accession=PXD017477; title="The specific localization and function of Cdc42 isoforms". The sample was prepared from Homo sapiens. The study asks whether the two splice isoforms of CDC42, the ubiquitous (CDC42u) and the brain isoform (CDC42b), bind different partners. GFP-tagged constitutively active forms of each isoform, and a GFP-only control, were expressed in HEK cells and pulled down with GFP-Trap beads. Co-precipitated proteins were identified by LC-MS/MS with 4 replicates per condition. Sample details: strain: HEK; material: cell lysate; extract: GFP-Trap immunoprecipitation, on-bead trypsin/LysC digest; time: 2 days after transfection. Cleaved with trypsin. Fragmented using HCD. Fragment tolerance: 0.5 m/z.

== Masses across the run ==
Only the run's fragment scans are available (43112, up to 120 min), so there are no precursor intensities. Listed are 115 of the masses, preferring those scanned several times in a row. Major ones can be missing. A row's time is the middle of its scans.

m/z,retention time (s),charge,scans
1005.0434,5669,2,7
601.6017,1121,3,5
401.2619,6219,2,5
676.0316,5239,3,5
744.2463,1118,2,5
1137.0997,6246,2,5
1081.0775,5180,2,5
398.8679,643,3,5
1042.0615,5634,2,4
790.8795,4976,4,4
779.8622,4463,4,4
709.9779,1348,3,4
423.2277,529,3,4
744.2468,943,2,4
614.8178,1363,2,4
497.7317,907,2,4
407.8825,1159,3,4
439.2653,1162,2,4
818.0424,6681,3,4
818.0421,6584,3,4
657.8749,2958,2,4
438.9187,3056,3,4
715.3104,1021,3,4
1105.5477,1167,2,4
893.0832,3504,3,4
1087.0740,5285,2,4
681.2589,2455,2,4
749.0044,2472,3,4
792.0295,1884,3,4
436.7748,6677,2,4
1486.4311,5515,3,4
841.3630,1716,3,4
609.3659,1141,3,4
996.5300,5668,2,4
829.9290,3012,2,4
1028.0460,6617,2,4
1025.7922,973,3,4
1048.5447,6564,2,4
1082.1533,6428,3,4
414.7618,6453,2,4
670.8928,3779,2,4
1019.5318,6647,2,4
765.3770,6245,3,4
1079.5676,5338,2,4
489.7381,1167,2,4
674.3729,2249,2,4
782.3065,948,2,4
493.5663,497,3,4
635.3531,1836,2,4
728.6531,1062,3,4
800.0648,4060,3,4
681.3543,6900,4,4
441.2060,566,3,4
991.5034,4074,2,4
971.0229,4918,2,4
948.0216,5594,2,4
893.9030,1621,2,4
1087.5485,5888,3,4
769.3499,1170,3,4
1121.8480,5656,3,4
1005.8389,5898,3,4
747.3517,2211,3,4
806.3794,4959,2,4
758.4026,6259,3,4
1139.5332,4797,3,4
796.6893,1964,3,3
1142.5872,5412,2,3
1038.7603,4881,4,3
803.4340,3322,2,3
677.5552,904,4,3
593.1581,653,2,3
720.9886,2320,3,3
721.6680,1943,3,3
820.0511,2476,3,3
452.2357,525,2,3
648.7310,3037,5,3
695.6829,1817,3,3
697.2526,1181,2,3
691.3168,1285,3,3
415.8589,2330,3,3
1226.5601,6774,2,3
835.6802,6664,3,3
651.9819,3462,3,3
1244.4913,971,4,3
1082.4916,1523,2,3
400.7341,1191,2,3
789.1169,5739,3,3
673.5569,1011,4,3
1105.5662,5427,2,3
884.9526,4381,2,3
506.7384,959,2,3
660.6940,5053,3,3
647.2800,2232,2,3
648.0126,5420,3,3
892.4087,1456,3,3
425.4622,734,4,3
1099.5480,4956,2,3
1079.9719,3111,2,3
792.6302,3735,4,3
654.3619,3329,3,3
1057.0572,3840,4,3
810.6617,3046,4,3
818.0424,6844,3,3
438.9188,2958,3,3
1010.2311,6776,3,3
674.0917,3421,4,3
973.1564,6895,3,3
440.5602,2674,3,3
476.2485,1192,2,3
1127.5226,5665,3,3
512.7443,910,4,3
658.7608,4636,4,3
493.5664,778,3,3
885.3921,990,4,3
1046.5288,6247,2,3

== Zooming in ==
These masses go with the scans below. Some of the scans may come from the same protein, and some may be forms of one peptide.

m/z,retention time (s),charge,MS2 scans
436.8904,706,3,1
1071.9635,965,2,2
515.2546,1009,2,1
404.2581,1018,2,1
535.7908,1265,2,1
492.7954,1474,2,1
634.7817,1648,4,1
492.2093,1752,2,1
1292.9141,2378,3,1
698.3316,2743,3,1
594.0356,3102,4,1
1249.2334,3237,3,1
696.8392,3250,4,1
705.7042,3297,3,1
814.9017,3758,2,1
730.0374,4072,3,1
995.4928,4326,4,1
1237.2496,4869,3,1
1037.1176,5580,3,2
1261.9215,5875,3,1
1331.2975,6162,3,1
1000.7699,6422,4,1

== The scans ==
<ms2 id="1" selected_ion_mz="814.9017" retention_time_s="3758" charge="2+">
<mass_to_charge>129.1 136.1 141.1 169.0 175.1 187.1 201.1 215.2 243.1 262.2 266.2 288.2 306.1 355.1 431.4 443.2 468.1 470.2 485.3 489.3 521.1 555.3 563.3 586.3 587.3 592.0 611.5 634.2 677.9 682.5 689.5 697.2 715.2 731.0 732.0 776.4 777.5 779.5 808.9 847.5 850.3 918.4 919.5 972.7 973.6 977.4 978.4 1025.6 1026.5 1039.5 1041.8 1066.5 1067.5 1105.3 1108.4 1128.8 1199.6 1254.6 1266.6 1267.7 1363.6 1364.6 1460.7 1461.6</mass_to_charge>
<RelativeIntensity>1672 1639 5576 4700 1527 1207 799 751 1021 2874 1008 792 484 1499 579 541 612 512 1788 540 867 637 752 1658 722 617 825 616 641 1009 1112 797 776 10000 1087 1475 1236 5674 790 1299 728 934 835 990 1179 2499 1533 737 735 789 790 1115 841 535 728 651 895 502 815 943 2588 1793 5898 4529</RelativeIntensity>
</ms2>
Best hit: APPPSLTDCIGTVDSR (confidence 90%)
Ions assigned: {"y14^2": 731.0, "y14": 1460.7, "y15^2": 779.5, "a2": 141.1, "b2": 169.0, "y14+i": 1461.6, "y2": 262.2, "y13": 1363.6, "b10-H2O": 977.4, "y13+i": 1364.6, "b10-H2O+i": 978.4, "y1": 175.1, "y10": 1066.5, "y13^2": 682.5, "b3": 266.2, "y10+i": 1067.5, "y12": 1266.6, "b6": 563.3, "y8": 850.3, "y6": 634.2}

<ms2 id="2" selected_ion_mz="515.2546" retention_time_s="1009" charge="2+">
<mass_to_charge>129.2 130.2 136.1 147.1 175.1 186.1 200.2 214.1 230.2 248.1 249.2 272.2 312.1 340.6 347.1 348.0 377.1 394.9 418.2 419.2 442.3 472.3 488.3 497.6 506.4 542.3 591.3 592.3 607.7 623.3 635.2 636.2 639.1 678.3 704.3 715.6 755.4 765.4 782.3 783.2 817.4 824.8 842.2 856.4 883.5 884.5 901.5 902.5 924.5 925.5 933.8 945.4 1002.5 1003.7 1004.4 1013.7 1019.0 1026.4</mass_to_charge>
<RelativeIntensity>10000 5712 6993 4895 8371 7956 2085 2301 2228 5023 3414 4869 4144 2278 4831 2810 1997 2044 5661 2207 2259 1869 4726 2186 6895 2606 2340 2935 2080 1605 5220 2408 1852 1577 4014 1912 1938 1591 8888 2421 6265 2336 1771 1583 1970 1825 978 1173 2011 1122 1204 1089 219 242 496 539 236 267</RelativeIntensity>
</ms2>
Best hit: RESDFFTK (confidence 80%); other (confidence 20%)
Ions assigned: {"a1 or y1-H2O": 129.2, "b6": 782.3, "precursor-H2O^2": 506.4, "b5": 635.2, "y2": 248.1, "y1": 147.1, "b4": 488.3, "y4": 542.3, "b6+i": 783.2, "b5+i": 636.2, "b7^2": 442.3, "y2-H2O": 230.2, "y3-H2O": 377.1, "b7": 883.5, "b6-NH3": 765.4}

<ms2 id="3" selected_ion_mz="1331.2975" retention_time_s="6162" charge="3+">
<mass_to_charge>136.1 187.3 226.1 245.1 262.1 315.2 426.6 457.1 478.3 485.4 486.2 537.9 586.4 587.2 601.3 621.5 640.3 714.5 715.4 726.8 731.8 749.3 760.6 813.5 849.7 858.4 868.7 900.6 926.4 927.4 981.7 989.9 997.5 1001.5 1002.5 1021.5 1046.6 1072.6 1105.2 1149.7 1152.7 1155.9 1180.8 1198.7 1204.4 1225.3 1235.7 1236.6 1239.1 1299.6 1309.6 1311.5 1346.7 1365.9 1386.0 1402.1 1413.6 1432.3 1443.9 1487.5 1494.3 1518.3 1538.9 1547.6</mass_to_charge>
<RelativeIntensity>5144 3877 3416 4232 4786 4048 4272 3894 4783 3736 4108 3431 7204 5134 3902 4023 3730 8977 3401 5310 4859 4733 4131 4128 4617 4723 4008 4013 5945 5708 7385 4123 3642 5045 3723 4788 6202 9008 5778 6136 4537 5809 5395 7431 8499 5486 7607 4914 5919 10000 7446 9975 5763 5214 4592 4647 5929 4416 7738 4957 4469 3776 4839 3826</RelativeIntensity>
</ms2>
Best hit: RFHNQQDAENAFQEFVESQSTDFYATGINQLISR as its M+1 isotope (confidence 85%); other (confidence 15%)
Ions assigned: {"b11": 1311.5, "y10": 1072.6, "y11": 1235.7, "b16^2": 981.7, "b7": 926.4, "immonium Y": 136.1, "y9": 1001.5, "y11+i": 1236.6, "y2": 262.1, "b14^2": 858.4, "y8": 900.6, "y9+i": 1002.5, "b8": 997.5}

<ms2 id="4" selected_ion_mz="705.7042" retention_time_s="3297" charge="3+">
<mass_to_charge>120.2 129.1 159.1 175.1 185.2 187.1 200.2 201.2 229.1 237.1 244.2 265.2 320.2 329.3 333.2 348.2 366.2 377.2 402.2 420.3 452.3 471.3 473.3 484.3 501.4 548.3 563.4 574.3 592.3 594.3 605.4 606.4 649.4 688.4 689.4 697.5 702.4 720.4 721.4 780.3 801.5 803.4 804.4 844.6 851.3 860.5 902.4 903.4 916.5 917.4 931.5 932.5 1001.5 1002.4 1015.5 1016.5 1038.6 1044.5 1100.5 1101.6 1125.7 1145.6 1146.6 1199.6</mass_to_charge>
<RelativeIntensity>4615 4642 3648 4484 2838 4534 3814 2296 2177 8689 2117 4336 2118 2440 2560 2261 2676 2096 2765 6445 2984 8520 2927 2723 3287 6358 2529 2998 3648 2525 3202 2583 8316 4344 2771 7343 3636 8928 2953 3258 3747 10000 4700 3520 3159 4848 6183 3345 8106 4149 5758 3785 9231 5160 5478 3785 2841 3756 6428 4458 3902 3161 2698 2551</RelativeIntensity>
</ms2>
Best hit: RLTQNADCVVVLDNTALNR (confidence 90%)
Ions assigned: {"y7": 803.4, "b9": 1001.5, "y4^2": 237.1, "y8": 916.5, "b10": 1100.5, "b8": 902.4, "y9": 1015.5, "b9+i": 1002.4, "y7+i": 804.4, "a1": 129.1, "y1": 175.1, "b10+i": 1101.6, "y6": 688.4, "y8+i": 917.4, "y9+i": 1016.5, "b8+i": 903.4, "b9^2": 501.4, "y5": 574.3, "y4": 473.3, "y3": 402.2, "b11": 1199.6}

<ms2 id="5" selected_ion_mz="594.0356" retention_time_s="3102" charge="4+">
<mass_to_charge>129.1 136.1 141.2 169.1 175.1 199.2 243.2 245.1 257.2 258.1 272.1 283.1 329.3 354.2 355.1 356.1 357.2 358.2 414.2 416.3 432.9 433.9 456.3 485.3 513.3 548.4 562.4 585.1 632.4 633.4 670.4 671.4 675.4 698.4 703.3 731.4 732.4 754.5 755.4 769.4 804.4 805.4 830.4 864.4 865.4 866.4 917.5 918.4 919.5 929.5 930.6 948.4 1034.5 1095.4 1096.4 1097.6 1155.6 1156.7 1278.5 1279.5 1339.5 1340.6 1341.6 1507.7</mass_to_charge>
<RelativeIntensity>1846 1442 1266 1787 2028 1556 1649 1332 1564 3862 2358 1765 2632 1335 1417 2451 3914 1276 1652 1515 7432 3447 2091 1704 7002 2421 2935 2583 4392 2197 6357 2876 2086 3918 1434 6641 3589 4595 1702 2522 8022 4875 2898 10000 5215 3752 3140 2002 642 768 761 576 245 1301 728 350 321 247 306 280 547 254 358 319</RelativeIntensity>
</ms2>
Best hit: TQHCDPEHFPFPAPANAPLQR (confidence 90%)
Ions assigned: {"y4": 513.3, "b11^2": 670.4, "b13^2": 754.5, "y6": 698.4, "b5": 585.1, "y7": 769.4, "b9^2": 548.4, "y1": 175.1, "y4^2": 257.2, "y3": 416.3, "b9": 1095.4, "b9+i": 1096.4, "b8": 948.4, "b11": 1339.5, "b13": 1507.7, "b11+i": 1340.6, "y10": 1034.5}

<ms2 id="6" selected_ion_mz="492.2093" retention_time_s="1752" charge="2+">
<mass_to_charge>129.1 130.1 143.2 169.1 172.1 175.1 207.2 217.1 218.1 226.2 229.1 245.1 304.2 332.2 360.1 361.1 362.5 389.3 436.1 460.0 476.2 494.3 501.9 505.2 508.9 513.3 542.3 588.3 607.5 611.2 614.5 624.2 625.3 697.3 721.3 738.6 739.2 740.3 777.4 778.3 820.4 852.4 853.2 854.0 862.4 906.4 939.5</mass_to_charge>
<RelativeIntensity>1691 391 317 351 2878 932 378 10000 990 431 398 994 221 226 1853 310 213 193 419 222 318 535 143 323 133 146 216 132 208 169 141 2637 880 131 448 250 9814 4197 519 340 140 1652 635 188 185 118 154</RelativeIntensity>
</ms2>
Best hit: MIDMGSACR (confidence 90%)
Ions assigned: {"a2": 217.1, "y7": 739.2, "y7+i": 740.3, "y6": 624.2, "b3": 360.1, "y8": 852.4, "b2": 245.1, "y1": 175.1, "y6+i": 625.3, "y8+i": 853.2, "y7-H2O": 721.3, "y4": 436.1, "y5-NH3": 476.2, "b3+i": 361.1}

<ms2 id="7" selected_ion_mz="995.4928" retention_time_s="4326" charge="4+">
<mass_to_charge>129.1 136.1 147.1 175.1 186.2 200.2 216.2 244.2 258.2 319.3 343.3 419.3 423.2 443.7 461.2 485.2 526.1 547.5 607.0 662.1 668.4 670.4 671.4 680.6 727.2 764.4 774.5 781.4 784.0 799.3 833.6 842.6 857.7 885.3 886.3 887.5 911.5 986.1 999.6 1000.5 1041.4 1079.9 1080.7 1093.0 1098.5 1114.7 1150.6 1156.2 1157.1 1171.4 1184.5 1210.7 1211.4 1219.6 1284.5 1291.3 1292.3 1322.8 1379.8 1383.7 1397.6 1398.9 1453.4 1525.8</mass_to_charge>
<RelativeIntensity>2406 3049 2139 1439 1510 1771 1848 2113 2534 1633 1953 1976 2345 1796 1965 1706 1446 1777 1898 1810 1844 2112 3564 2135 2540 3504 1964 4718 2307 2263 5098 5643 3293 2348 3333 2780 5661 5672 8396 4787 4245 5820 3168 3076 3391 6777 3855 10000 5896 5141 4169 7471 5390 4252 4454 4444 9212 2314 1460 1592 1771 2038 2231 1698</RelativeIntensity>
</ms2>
Best hit: IRSTSTPNVHMVSTTAPMDSNLIQLTGQSFSTDAAGSR (confidence 90%)
Ions assigned: {"b21^2": 1114.7, "y31^3": 1079.9, "y9": 911.5, "b16^2": 842.6, "b22^2": 1171.4, "b22^3": 781.4, "y13": 1284.5, "y23^2": 1184.5, "y8": 764.4, "b8": 857.7, "b2^2": 136.1, "y2-H2O": 244.2, "b26^2": 1398.9, "y5": 461.2, "b10^2": 547.5, "y14": 1397.6, "y15": 1525.8, "y3": 319.3, "y14-H2O": 1379.8, "y1": 175.1}

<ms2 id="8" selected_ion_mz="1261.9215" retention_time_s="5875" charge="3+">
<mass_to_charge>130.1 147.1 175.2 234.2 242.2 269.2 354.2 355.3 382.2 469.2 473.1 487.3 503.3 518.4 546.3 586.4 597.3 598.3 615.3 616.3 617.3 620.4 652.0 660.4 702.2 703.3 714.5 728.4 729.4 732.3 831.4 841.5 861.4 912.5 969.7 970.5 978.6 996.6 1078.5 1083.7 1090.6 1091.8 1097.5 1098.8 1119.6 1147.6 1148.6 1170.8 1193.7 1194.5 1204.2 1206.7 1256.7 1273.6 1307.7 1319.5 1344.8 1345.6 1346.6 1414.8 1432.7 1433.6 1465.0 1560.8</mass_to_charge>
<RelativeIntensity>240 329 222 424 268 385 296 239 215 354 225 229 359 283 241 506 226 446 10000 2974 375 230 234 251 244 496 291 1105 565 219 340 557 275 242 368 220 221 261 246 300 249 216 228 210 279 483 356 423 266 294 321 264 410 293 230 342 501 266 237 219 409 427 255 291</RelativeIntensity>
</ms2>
Best hit: ELSPHSGPSGEQLIQMETEEMEACSNGALIPGNLSK (confidence 90%)
Ions assigned: {"y6": 615.3, "y6+i": 616.3, "y7": 728.4, "y7+i": 729.4, "y8": 841.5, "y6-NH3": 598.3, "b14+i": 1433.6, "y2": 234.2, "b14": 1432.7, "y10": 969.7, "y1": 147.1, "y11": 1083.7, "y13": 1273.6, "b15": 1560.8, "y5": 518.4, "b13^2": 660.4, "b20^2": 1090.6, "b11": 1078.5, "y9": 912.5, "b5-H2O": 546.3, "y1-NH3": 130.1, "b24^2": 1307.7, "y6-H2O": 597.3, "y10+i": 970.5}

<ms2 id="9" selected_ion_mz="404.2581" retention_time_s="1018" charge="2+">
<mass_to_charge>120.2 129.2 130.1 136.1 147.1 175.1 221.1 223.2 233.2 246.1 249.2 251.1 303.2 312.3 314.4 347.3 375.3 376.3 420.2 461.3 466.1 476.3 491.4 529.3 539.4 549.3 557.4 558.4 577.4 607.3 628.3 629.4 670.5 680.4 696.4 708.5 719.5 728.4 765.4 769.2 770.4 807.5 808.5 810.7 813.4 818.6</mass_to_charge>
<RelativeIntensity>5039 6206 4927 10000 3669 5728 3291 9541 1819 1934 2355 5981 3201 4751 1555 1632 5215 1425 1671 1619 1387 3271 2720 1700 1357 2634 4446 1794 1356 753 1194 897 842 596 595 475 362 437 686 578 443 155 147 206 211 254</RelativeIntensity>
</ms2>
Best hit: HLPLTVK (confidence 98%)
Ions assigned: {"a2": 223.2, "y1-H2O": 129.2, "b2": 251.1, "y5": 557.4, "y1": 147.1, "y2": 246.1, "b2-H2O": 233.2, "y5+i": 558.4, "y3": 347.3, "b4": 461.3, "y5-H2O": 539.4, "y6": 670.5}

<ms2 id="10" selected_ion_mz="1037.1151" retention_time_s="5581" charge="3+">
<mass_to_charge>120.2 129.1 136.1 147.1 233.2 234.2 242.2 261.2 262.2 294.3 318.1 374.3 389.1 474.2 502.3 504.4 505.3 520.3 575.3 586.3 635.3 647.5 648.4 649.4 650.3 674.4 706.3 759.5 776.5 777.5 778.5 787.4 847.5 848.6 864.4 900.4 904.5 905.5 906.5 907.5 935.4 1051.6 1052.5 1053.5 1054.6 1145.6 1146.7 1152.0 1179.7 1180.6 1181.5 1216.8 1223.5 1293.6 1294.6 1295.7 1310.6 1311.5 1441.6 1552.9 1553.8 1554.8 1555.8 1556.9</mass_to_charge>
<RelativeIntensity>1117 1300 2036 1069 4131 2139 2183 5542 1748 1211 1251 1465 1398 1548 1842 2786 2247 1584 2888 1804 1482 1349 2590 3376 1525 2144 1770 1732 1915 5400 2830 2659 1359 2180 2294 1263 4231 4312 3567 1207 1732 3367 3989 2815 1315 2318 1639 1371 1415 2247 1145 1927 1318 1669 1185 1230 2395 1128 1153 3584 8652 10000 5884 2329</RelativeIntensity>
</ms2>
Best hit: GSDELFSTCVTNGPFIMSSNSASAAN[+0.9840]GNDSK (confidence 90%)
Ions assigned: {"y16": 1554.8, "y8": 777.5, "b6": 649.4, "y14": 1310.6, "y9": 864.4, "b3-H2O": 242.2, "b5": 502.3, "y7": 706.3, "y8-H2O": 759.5, "y10": 935.4, "b13-H2O or y14-NH3": 1293.6, "y5": 520.3, "b6+i": 650.3, "y6": 635.3, "b4": 389.1, "y9-NH3": 847.5, "y13": 1223.5, "y1-H2O": 129.1, "y18^2 or b17^2": 900.4, "y6^2": 318.1, "b26^2 or y26-H2O^2": 1295.7, "y15": 1441.6, "immonium F": 120.2, "y1": 147.1}

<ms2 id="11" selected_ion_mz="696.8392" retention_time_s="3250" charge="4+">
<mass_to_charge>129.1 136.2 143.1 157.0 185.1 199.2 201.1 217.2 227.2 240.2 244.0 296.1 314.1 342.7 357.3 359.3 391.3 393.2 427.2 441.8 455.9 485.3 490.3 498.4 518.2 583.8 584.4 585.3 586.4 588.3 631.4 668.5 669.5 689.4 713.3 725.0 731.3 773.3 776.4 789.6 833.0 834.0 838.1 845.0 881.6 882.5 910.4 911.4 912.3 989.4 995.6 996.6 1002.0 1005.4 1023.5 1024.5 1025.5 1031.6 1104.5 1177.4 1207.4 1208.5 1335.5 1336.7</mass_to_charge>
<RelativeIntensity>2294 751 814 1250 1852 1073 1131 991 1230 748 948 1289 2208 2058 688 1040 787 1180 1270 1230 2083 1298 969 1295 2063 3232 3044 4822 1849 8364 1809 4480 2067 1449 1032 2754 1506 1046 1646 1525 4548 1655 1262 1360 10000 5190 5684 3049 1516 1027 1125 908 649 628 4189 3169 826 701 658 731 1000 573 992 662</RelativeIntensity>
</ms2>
Best hit: TPGHPPPPEIPSELGACDFEKPESPR (confidence 90%)
Ions assigned: {"y16^2": 881.6, "y16^3": 588.3, "b9": 910.4, "y5": 585.3, "y15^2": 833.0, "b10": 1023.5, "b10+i": 1024.5, "b9+i": 911.4, "y13^2": 725.0, "b9^2": 455.9, "b7^2": 342.7, "y5+i": 586.4, "b16^2 or y14^2": 789.6, "y1-H2O": 157.0, "b4": 393.2, "a10": 995.6, "b2": 199.2, "y3": 359.3, "y6": 713.3, "y8": 989.4, "y10": 1207.4, "y12": 1335.5, "b5": 490.3, "b8^2": 391.3, "y6^2": 357.3, "y9": 1104.5, "b10-H2O": 1005.4, "y10+i": 1208.5}

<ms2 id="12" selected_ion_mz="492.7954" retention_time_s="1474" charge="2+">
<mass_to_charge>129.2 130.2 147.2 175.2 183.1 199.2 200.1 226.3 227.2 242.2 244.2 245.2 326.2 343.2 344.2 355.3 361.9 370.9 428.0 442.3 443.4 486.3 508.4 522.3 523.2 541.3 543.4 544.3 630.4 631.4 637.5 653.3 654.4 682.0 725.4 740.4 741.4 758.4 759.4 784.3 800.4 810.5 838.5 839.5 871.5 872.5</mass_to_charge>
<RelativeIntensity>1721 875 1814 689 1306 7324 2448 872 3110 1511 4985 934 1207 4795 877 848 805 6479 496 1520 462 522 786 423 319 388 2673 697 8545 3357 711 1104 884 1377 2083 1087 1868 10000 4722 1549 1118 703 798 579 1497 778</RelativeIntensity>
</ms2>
Best hit: LLQPASVTR (confidence 80%); other (confidence 20%)
Ions assigned: {"y7": 758.4, "y6": 630.4, "a2": 199.2, "y7+i": 759.4, "y6+i": 631.4, "b2": 227.2, "y7-NH3": 741.4, "y8": 871.5, "y7-H2O": 740.4, "b3": 355.3, "y8+i": 872.5, "b8": 810.5, "y1": 175.2}

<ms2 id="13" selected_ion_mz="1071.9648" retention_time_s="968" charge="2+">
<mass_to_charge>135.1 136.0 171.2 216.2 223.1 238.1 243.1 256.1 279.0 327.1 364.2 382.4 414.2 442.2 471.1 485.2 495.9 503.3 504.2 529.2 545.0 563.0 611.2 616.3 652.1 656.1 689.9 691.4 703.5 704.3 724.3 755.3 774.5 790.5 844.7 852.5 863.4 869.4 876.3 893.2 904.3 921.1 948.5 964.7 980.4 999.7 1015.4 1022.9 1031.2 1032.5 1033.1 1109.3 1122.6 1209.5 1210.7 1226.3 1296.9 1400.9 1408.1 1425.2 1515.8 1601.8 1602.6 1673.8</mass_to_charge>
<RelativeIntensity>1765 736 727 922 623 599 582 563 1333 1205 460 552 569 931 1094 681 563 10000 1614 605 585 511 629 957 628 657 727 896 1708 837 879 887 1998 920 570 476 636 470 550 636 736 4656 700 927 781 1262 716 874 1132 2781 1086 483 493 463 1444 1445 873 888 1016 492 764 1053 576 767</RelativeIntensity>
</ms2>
Best hit: SQSPAASDCSSSSSSASLPSSGR (confidence 90%)
Ions assigned: {"y5": 503.3, "y20^2": 921.1, "y8": 774.5, "y7": 703.5, "y5+i": 504.2, "b5": 471.1, "y17": 1601.8, "y6": 616.3, "y21^2": 964.7, "b2": 216.2, "y15-H2O^2": 691.4, "y7+i": 704.3, "y10": 948.5, "y19-H2O^2": 863.4, "y17+i": 1602.6, "b4-H2O": 382.4, "y12": 1122.6, "y13": 1209.5}

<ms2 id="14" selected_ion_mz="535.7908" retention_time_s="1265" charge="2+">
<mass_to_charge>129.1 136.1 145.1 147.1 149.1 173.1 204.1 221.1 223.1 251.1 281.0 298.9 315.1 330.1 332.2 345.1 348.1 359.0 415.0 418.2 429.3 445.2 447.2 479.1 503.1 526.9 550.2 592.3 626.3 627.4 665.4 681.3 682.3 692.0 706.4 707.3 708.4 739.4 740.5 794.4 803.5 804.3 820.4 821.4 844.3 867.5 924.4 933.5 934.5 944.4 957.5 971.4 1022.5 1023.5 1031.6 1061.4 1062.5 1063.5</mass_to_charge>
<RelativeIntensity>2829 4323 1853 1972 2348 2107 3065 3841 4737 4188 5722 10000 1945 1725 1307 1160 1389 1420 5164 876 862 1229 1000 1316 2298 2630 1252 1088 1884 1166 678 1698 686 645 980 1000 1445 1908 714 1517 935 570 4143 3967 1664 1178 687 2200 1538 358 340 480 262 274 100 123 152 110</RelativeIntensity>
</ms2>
Best hit: HLNNFLQGK (confidence 99%)
Ions assigned: {"a2": 223.1, "b2": 251.1, "y7": 820.4, "y2": 204.1, "y1-H2O": 129.1, "precursor-H2O^2": 526.9, "y8": 933.5, "y1": 147.1, "y3-NH3": 315.1, "b6": 739.4, "b5": 626.3, "y8+i": 934.5, "b3-NH3": 348.1, "b4": 479.1, "y3": 332.2, "y4": 445.2, "b7": 867.5, "y5": 592.3, "y6": 706.4, "b6+i": 740.5, "b8": 924.4}

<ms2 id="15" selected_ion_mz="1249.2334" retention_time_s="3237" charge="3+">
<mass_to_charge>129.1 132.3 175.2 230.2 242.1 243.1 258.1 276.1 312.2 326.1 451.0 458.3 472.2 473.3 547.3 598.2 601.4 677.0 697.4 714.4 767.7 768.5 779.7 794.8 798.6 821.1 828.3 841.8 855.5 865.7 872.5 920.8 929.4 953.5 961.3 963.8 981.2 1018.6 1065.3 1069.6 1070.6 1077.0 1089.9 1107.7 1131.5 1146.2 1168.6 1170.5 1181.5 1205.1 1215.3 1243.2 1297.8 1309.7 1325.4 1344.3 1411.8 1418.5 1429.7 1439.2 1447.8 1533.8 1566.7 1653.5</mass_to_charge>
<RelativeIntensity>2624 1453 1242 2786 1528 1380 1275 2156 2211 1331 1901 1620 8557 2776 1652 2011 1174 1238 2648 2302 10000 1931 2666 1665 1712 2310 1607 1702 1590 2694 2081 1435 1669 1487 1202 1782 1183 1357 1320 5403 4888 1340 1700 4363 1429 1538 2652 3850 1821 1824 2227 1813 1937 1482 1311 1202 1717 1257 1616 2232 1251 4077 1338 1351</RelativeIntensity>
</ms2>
Best hit: EVTKGPAESPDEGITTTEGEGECEQTPEELEPVEK as its M+1 isotope (confidence 90%)
Ions assigned: {"y4": 472.2, "y9": 1069.6, "b22^2": 1107.7, "y10": 1170.5, "y4+i": 473.3, "y6-NH3": 697.4, "y1-H2O": 129.1, "y6": 714.4, "b3-H2O": 312.2, "y2": 276.1, "precursor-H2O^3": 1243.2, "b4": 458.3, "b5^2 or y2-H2O": 258.1, "y5": 601.4}

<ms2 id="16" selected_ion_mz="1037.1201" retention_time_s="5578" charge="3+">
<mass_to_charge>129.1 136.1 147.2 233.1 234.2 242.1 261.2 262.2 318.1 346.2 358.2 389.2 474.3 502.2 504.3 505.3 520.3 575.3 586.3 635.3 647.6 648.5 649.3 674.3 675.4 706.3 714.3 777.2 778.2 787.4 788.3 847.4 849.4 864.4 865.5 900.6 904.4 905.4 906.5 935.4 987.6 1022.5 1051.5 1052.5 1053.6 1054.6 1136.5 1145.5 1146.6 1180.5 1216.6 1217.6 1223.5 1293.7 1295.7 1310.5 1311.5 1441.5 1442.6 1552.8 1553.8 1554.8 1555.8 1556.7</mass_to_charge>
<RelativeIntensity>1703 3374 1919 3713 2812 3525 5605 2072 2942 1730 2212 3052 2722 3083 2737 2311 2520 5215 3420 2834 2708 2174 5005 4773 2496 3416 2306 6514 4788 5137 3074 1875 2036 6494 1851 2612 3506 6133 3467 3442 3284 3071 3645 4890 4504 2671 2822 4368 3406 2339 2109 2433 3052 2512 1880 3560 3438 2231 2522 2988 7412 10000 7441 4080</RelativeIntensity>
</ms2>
The same precursor as scan 10 and at about the same time. Recurring here: that scan's y7, y8, y9, y10, y13, y14, y15 and y16.
Best hit: GSDELFSTCVTNGPFIMSSNSASAAN[+0.9840]GNDSK (confidence 85%); other (confidence 15%)
Ions assigned: {"y16": 1554.8, "y16+i": 1555.8, "y8": 777.2, "y9": 864.4, "b6": 649.3, "y14": 1310.5, "y10": 935.4, "y7": 706.3, "b19^2": 987.6, "b5": 502.2, "y11": 1022.5, "b4 or y8^2": 389.2, "y13": 1223.5, "y6^2": 318.1, "y6": 635.3, "y12": 1136.5, "y2": 234.2, "a5": 474.3, "b17^2": 900.6, "y15+i": 1442.6, "y5": 520.3, "y15": 1441.5, "y1": 147.2, "b26^2 or y26-H2O^2": 1295.7, "y9-NH3": 847.4, "y9+i": 865.5, "y1-H2O": 129.1}

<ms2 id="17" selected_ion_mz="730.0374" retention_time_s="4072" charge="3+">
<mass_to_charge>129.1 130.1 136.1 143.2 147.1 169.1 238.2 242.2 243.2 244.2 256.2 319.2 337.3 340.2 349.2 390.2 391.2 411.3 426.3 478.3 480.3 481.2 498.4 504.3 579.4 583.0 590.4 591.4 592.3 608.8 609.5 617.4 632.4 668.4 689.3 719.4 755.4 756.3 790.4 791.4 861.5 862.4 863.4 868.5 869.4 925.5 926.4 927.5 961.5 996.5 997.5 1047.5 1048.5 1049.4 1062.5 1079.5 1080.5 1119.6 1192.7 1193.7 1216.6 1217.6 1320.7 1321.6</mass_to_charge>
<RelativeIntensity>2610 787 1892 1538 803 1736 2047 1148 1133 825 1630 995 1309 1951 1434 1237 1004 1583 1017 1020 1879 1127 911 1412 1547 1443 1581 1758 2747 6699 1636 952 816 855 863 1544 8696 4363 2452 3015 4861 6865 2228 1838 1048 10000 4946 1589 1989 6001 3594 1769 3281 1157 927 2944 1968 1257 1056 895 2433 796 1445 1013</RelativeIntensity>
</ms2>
Best hit: IKDFLQGSSCIAGIYNETTK (confidence 90%)
Ions assigned: {"y8": 925.5, "y6": 755.4, "y9": 996.5, "y8+i": 926.4, "a8": 861.5, "y6+i": 756.3, "y9+i": 997.5, "b10": 1079.5, "y5": 592.3, "y1-H2O": 129.1, "b10+i": 1080.5, "b3-NH3": 340.2, "immonium Y": 136.1, "y7": 868.5, "b13": 1320.7, "y3": 349.2, "b4": 504.3, "b2": 242.2, "b11": 1192.7, "y7+i": 869.4, "y4": 478.3, "b13+i": 1321.6, "b5": 617.4, "b11+i": 1193.7, "b12^2": 632.4, "y1": 147.1}

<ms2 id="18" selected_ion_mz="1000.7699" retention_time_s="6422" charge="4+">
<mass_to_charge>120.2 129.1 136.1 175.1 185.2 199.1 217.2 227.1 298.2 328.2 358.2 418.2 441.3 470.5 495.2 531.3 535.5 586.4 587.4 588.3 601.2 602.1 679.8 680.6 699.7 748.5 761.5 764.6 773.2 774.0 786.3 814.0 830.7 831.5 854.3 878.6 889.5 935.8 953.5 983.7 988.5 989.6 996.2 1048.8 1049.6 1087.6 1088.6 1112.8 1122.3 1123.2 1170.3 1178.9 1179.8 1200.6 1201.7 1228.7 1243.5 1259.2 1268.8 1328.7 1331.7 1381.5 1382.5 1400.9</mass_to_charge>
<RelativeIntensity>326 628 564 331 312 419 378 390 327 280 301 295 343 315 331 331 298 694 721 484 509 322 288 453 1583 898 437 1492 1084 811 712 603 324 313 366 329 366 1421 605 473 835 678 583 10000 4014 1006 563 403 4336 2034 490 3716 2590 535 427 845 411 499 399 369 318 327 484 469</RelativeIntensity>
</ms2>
Best hit: KEVLSGFQVVLEDTVLFPEGGGQPDDRGTINDISVLR (confidence 90%)
Ions assigned: {"y20^2": 1048.8, "y21^2": 1122.3, "y22^2": 1178.9, "y20^3": 699.7, "b14-H2O^2": 764.6, "y18^2": 935.8, "b14^2": 773.2, "y10 or b10": 1087.6, "y21^3": 748.5, "b9": 988.5, "y5": 587.4, "b11": 1200.6, "y26^2": 1400.9, "b7": 761.5, "b11+i": 1201.7, "y11": 1243.5, "b8": 889.5, "y1": 175.1, "y16^2": 878.6, "immonium F": 120.2}

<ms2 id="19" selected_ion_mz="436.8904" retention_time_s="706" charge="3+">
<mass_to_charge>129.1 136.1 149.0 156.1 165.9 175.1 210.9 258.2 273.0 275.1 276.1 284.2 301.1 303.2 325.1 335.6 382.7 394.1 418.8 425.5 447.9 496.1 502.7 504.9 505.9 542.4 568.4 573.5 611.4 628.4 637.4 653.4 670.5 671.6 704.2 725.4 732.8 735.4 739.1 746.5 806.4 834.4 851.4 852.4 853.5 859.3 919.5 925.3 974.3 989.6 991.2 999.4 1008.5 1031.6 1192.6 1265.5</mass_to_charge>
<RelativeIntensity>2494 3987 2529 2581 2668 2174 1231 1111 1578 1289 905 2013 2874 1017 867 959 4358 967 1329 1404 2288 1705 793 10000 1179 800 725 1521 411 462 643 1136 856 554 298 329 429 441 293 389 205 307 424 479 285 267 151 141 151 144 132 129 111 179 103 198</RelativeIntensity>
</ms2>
Best hit: YHNSHPLRER (confidence 90%)
Ions assigned: {"y8^2": 504.9, "y9^3": 382.7, "immonium Y": 136.1, "b2": 301.1, "y7^2": 447.9, "y1": 175.1, "b7^3 or b2-NH3": 284.2, "a2": 273.0, "y4 or y9^2": 573.5, "b7^2": 425.5, "y5-NH3": 653.4, "y5^2": 335.6, "y5": 670.5, "y8": 1008.5}

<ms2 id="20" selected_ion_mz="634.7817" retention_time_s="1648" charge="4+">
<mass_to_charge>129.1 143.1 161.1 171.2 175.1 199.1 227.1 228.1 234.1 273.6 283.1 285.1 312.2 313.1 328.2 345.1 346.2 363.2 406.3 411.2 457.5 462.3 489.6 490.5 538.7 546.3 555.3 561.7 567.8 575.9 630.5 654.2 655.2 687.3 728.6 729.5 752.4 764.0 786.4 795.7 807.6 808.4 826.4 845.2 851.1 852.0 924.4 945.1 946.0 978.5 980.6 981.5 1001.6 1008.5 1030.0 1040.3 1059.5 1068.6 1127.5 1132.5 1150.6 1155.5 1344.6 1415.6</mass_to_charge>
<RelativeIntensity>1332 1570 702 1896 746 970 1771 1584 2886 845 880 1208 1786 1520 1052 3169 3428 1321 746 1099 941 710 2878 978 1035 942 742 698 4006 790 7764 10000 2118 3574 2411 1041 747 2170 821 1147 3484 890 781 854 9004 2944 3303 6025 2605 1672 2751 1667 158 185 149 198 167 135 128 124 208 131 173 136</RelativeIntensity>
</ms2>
Best hit: unidentified

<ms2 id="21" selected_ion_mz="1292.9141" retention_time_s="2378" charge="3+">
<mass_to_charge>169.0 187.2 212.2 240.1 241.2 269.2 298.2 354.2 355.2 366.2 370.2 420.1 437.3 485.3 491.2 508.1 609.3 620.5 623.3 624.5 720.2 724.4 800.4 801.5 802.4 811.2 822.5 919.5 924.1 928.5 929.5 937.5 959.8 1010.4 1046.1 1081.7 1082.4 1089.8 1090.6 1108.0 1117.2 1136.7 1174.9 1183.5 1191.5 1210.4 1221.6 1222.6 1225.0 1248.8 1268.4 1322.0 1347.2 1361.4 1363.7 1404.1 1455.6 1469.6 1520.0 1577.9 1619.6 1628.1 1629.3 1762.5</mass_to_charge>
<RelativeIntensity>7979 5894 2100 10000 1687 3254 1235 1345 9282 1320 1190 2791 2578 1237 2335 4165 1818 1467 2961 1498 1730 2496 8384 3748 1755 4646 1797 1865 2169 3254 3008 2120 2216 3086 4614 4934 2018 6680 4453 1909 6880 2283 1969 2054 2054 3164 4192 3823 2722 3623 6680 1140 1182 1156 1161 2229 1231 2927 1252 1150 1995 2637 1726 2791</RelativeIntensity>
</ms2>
Best hit: KNAGNAEDPHTETQQPEATAAATSNPSSMTDTPGNPAAP (confidence 90%)
Ions assigned: {"y3-H2O": 240.1, "y4": 355.2, "b8": 800.4, "y2-H2O": 169.0, "b22^2": 1117.2, "b25^2": 1268.4, "y2": 187.2, "b21^2": 1081.7, "b15^2": 811.2, "b20^2": 1046.1, "y6-H2O": 508.1, "b8+i": 801.5, "b19^2": 1010.4, "y7": 623.3, "b29^2": 1469.6, "b32^2": 1628.1, "y8": 724.4, "b28^2": 1404.1, "b18^2": 959.8, "b35^3": 1174.9, "y9-NH3": 822.5, "y7+i": 624.5, "b4-NH3": 354.2, "b30^2": 1520.0, "b5": 485.3}

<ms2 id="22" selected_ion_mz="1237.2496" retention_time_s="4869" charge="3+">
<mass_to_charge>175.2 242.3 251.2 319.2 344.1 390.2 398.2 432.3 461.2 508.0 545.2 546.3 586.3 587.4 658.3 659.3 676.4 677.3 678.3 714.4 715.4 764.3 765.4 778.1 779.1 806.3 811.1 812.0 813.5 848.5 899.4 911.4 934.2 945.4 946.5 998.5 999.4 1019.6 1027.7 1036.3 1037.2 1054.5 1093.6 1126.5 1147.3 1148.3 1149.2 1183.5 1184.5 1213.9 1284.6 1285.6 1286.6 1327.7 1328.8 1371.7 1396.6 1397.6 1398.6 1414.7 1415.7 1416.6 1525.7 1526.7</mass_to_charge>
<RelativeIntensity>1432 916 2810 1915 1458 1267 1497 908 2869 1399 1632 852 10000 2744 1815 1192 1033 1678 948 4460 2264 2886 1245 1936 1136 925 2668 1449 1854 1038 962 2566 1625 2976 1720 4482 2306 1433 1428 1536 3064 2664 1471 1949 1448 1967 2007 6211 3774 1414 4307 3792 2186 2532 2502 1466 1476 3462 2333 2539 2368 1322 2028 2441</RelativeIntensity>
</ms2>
Compared with scan 7, this peptide measures about 269.22 Da lighter. The peaks in common include that scan's y1, y3, y5, y8, y9, y13, y14 and y15.
Best hit: STSTPNVHMVSTTAPMDSNLIQLTGQSFSTDAAGSR (confidence 99%)
Ions assigned: {"y12": 1183.5, "y10": 998.5, "y13": 1284.6, "y13+i": 1285.6, "y12+i": 1184.5, "y14": 1397.6, "y8": 764.3, "y5": 461.2, "b10": 1054.5, "y9": 911.4, "b14": 1414.7, "b14+i": 1415.7, "y14+i": 1398.6, "y10+i": 999.4, "y15": 1525.7, "y11": 1126.5, "y3": 319.2, "y7": 677.3, "b14-H2O": 1396.6, "y1": 175.2, "b20-H2O^2": 1027.7, "b23^2": 1213.9, "y4": 390.2, "y8+i": 765.4, "y7+i": 678.3}

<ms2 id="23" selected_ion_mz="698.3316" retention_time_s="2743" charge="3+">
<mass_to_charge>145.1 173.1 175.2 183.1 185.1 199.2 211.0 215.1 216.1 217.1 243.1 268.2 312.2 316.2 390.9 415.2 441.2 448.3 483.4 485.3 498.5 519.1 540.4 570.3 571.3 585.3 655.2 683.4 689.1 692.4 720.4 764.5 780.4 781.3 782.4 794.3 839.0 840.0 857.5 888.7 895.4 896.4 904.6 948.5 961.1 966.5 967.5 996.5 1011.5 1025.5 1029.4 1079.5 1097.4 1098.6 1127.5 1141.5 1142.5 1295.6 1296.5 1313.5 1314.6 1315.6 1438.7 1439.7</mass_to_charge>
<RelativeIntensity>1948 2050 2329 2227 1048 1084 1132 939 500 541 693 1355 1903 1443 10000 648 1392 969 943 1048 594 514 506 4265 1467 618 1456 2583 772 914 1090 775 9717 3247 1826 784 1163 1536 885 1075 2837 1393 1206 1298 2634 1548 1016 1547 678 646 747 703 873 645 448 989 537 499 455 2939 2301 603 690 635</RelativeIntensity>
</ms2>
Best hit: ATLECHPLTMTDPIEEHR (confidence 90%)
Ions assigned: {"y6^2": 390.9, "y6": 780.4, "y4": 570.3, "y6+i": 781.3, "b12": 1313.5, "y7": 895.4, "y16^2": 961.1, "y5": 683.4, "y1": 175.2, "b12+i": 1314.6, "b2": 173.1, "a2": 145.1, "y2": 312.2, "b9": 966.5, "y8": 996.5, "y14^2": 840.0, "y4+i": 571.3, "b6": 655.2, "y7+i": 896.4, "y3": 441.2, "b3-H2O": 268.2, "b9-H2O": 948.5, "y15^2": 904.6, "b9+i": 967.5, "y7^2 or y11^3": 448.3, "precursor-H2O^3": 692.4, "b10": 1097.4, "b10-H2O": 1079.5, "y12": 1438.7, "y17^2": 1011.5, "b4": 415.2, "b10+i": 1098.6, "y12+i": 1439.7, "b10-H2O^2": 540.4, "b12-H2O": 1295.6, "b12-H2O+i": 1296.5, "y9": 1127.5}

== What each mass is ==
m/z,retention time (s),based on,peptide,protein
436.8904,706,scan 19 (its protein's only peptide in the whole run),YHNSHPLRER,YJU2B (rests on one peptide)
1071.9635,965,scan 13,SQSPAASDCSSSSSSASLPSSGR,BAG3
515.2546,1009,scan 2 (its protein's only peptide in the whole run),RESDFFTK (uncertain),"VPS54, if the peptide is right (rests on one peptide)"
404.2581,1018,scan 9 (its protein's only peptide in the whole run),HLPLTVK,PRR14L (rests on one peptide)
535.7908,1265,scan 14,HLNNFLQGK,SETMAR
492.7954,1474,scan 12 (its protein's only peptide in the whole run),LLQPASVTR (uncertain),"CCDC158, if the peptide is right (rests on one peptide)"
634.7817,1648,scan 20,unknown,-
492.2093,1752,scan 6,MIDMGSACR,KIF2C
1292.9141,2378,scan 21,KNAGNAEDPHTETQQPEATAAATSNPSSMTDTPGNPAAP,BAG3
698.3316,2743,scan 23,ATLECHPLTMTDPIEEHR,KIF2C
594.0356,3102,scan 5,TQHCDPEHFPFPAPANAPLQR,ARAF
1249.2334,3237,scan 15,EVTKGPAESPDEGITTTEGEGECEQTPEELEPVEK as its M+1 isotope,MAP1B
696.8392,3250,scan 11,TPGHPPPPEIPSELGACDFEKPESPR,GBF1
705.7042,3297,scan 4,RLTQNADCVVVLDNTALNR,TUBG1 (or a close relative)
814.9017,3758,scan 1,APPPSLTDCIGTVDSR,CHMP5
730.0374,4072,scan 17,IKDFLQGSSCIAGIYNETTK,DSP
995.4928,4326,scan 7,IRSTSTPNVHMVSTTAPMDSNLIQLTGQSFSTDAAGSR,ARAF
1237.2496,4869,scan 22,STSTPNVHMVSTTAPMDSNLIQLTGQSFSTDAAGSR,ARAF
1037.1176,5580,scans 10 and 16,GSDELFSTCVTNGPFIMSSNSASAAN[+0.9840]GNDSK,PTBP1
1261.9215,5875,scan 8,ELSPHSGPSGEQLIQMETEEMEACSNGALIPGNLSK,KIF2C
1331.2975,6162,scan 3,RFHNQQDAENAFQEFVESQSTDFYATGINQLISR as its M+1 isotope,SETMAR
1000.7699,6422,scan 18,KEVLSGFQVVLEDTVLFPEGGGQPDDRGTINDISVLR,AARSD1

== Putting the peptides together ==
- Scans 3 and 14: 2 peptides of Histone-lysine N-methyltransferase SETMAR (SETMAR, Q53H47). These scans cover residues 629-671 of its 684 residues.
- Scans 5, 7 and 22: 3 peptides of Serine/threonine-protein kinase A-Raf (ARAF, P10398). These scans cover residues 189-247 of its 606 residues.
- Scans 6, 8 and 23: 3 peptides of Kinesin-like protein KIF2C (KIF2C, Q99661). These scans cover residues 241-258, 448-456 and 587-622 of its 725 residues.
- Scans 13 and 21: 2 peptides of BAG family molecular chaperone regulator 3 (BAG3, O95817). These scans cover residues 171-193 and 537-575 of its 575 residues.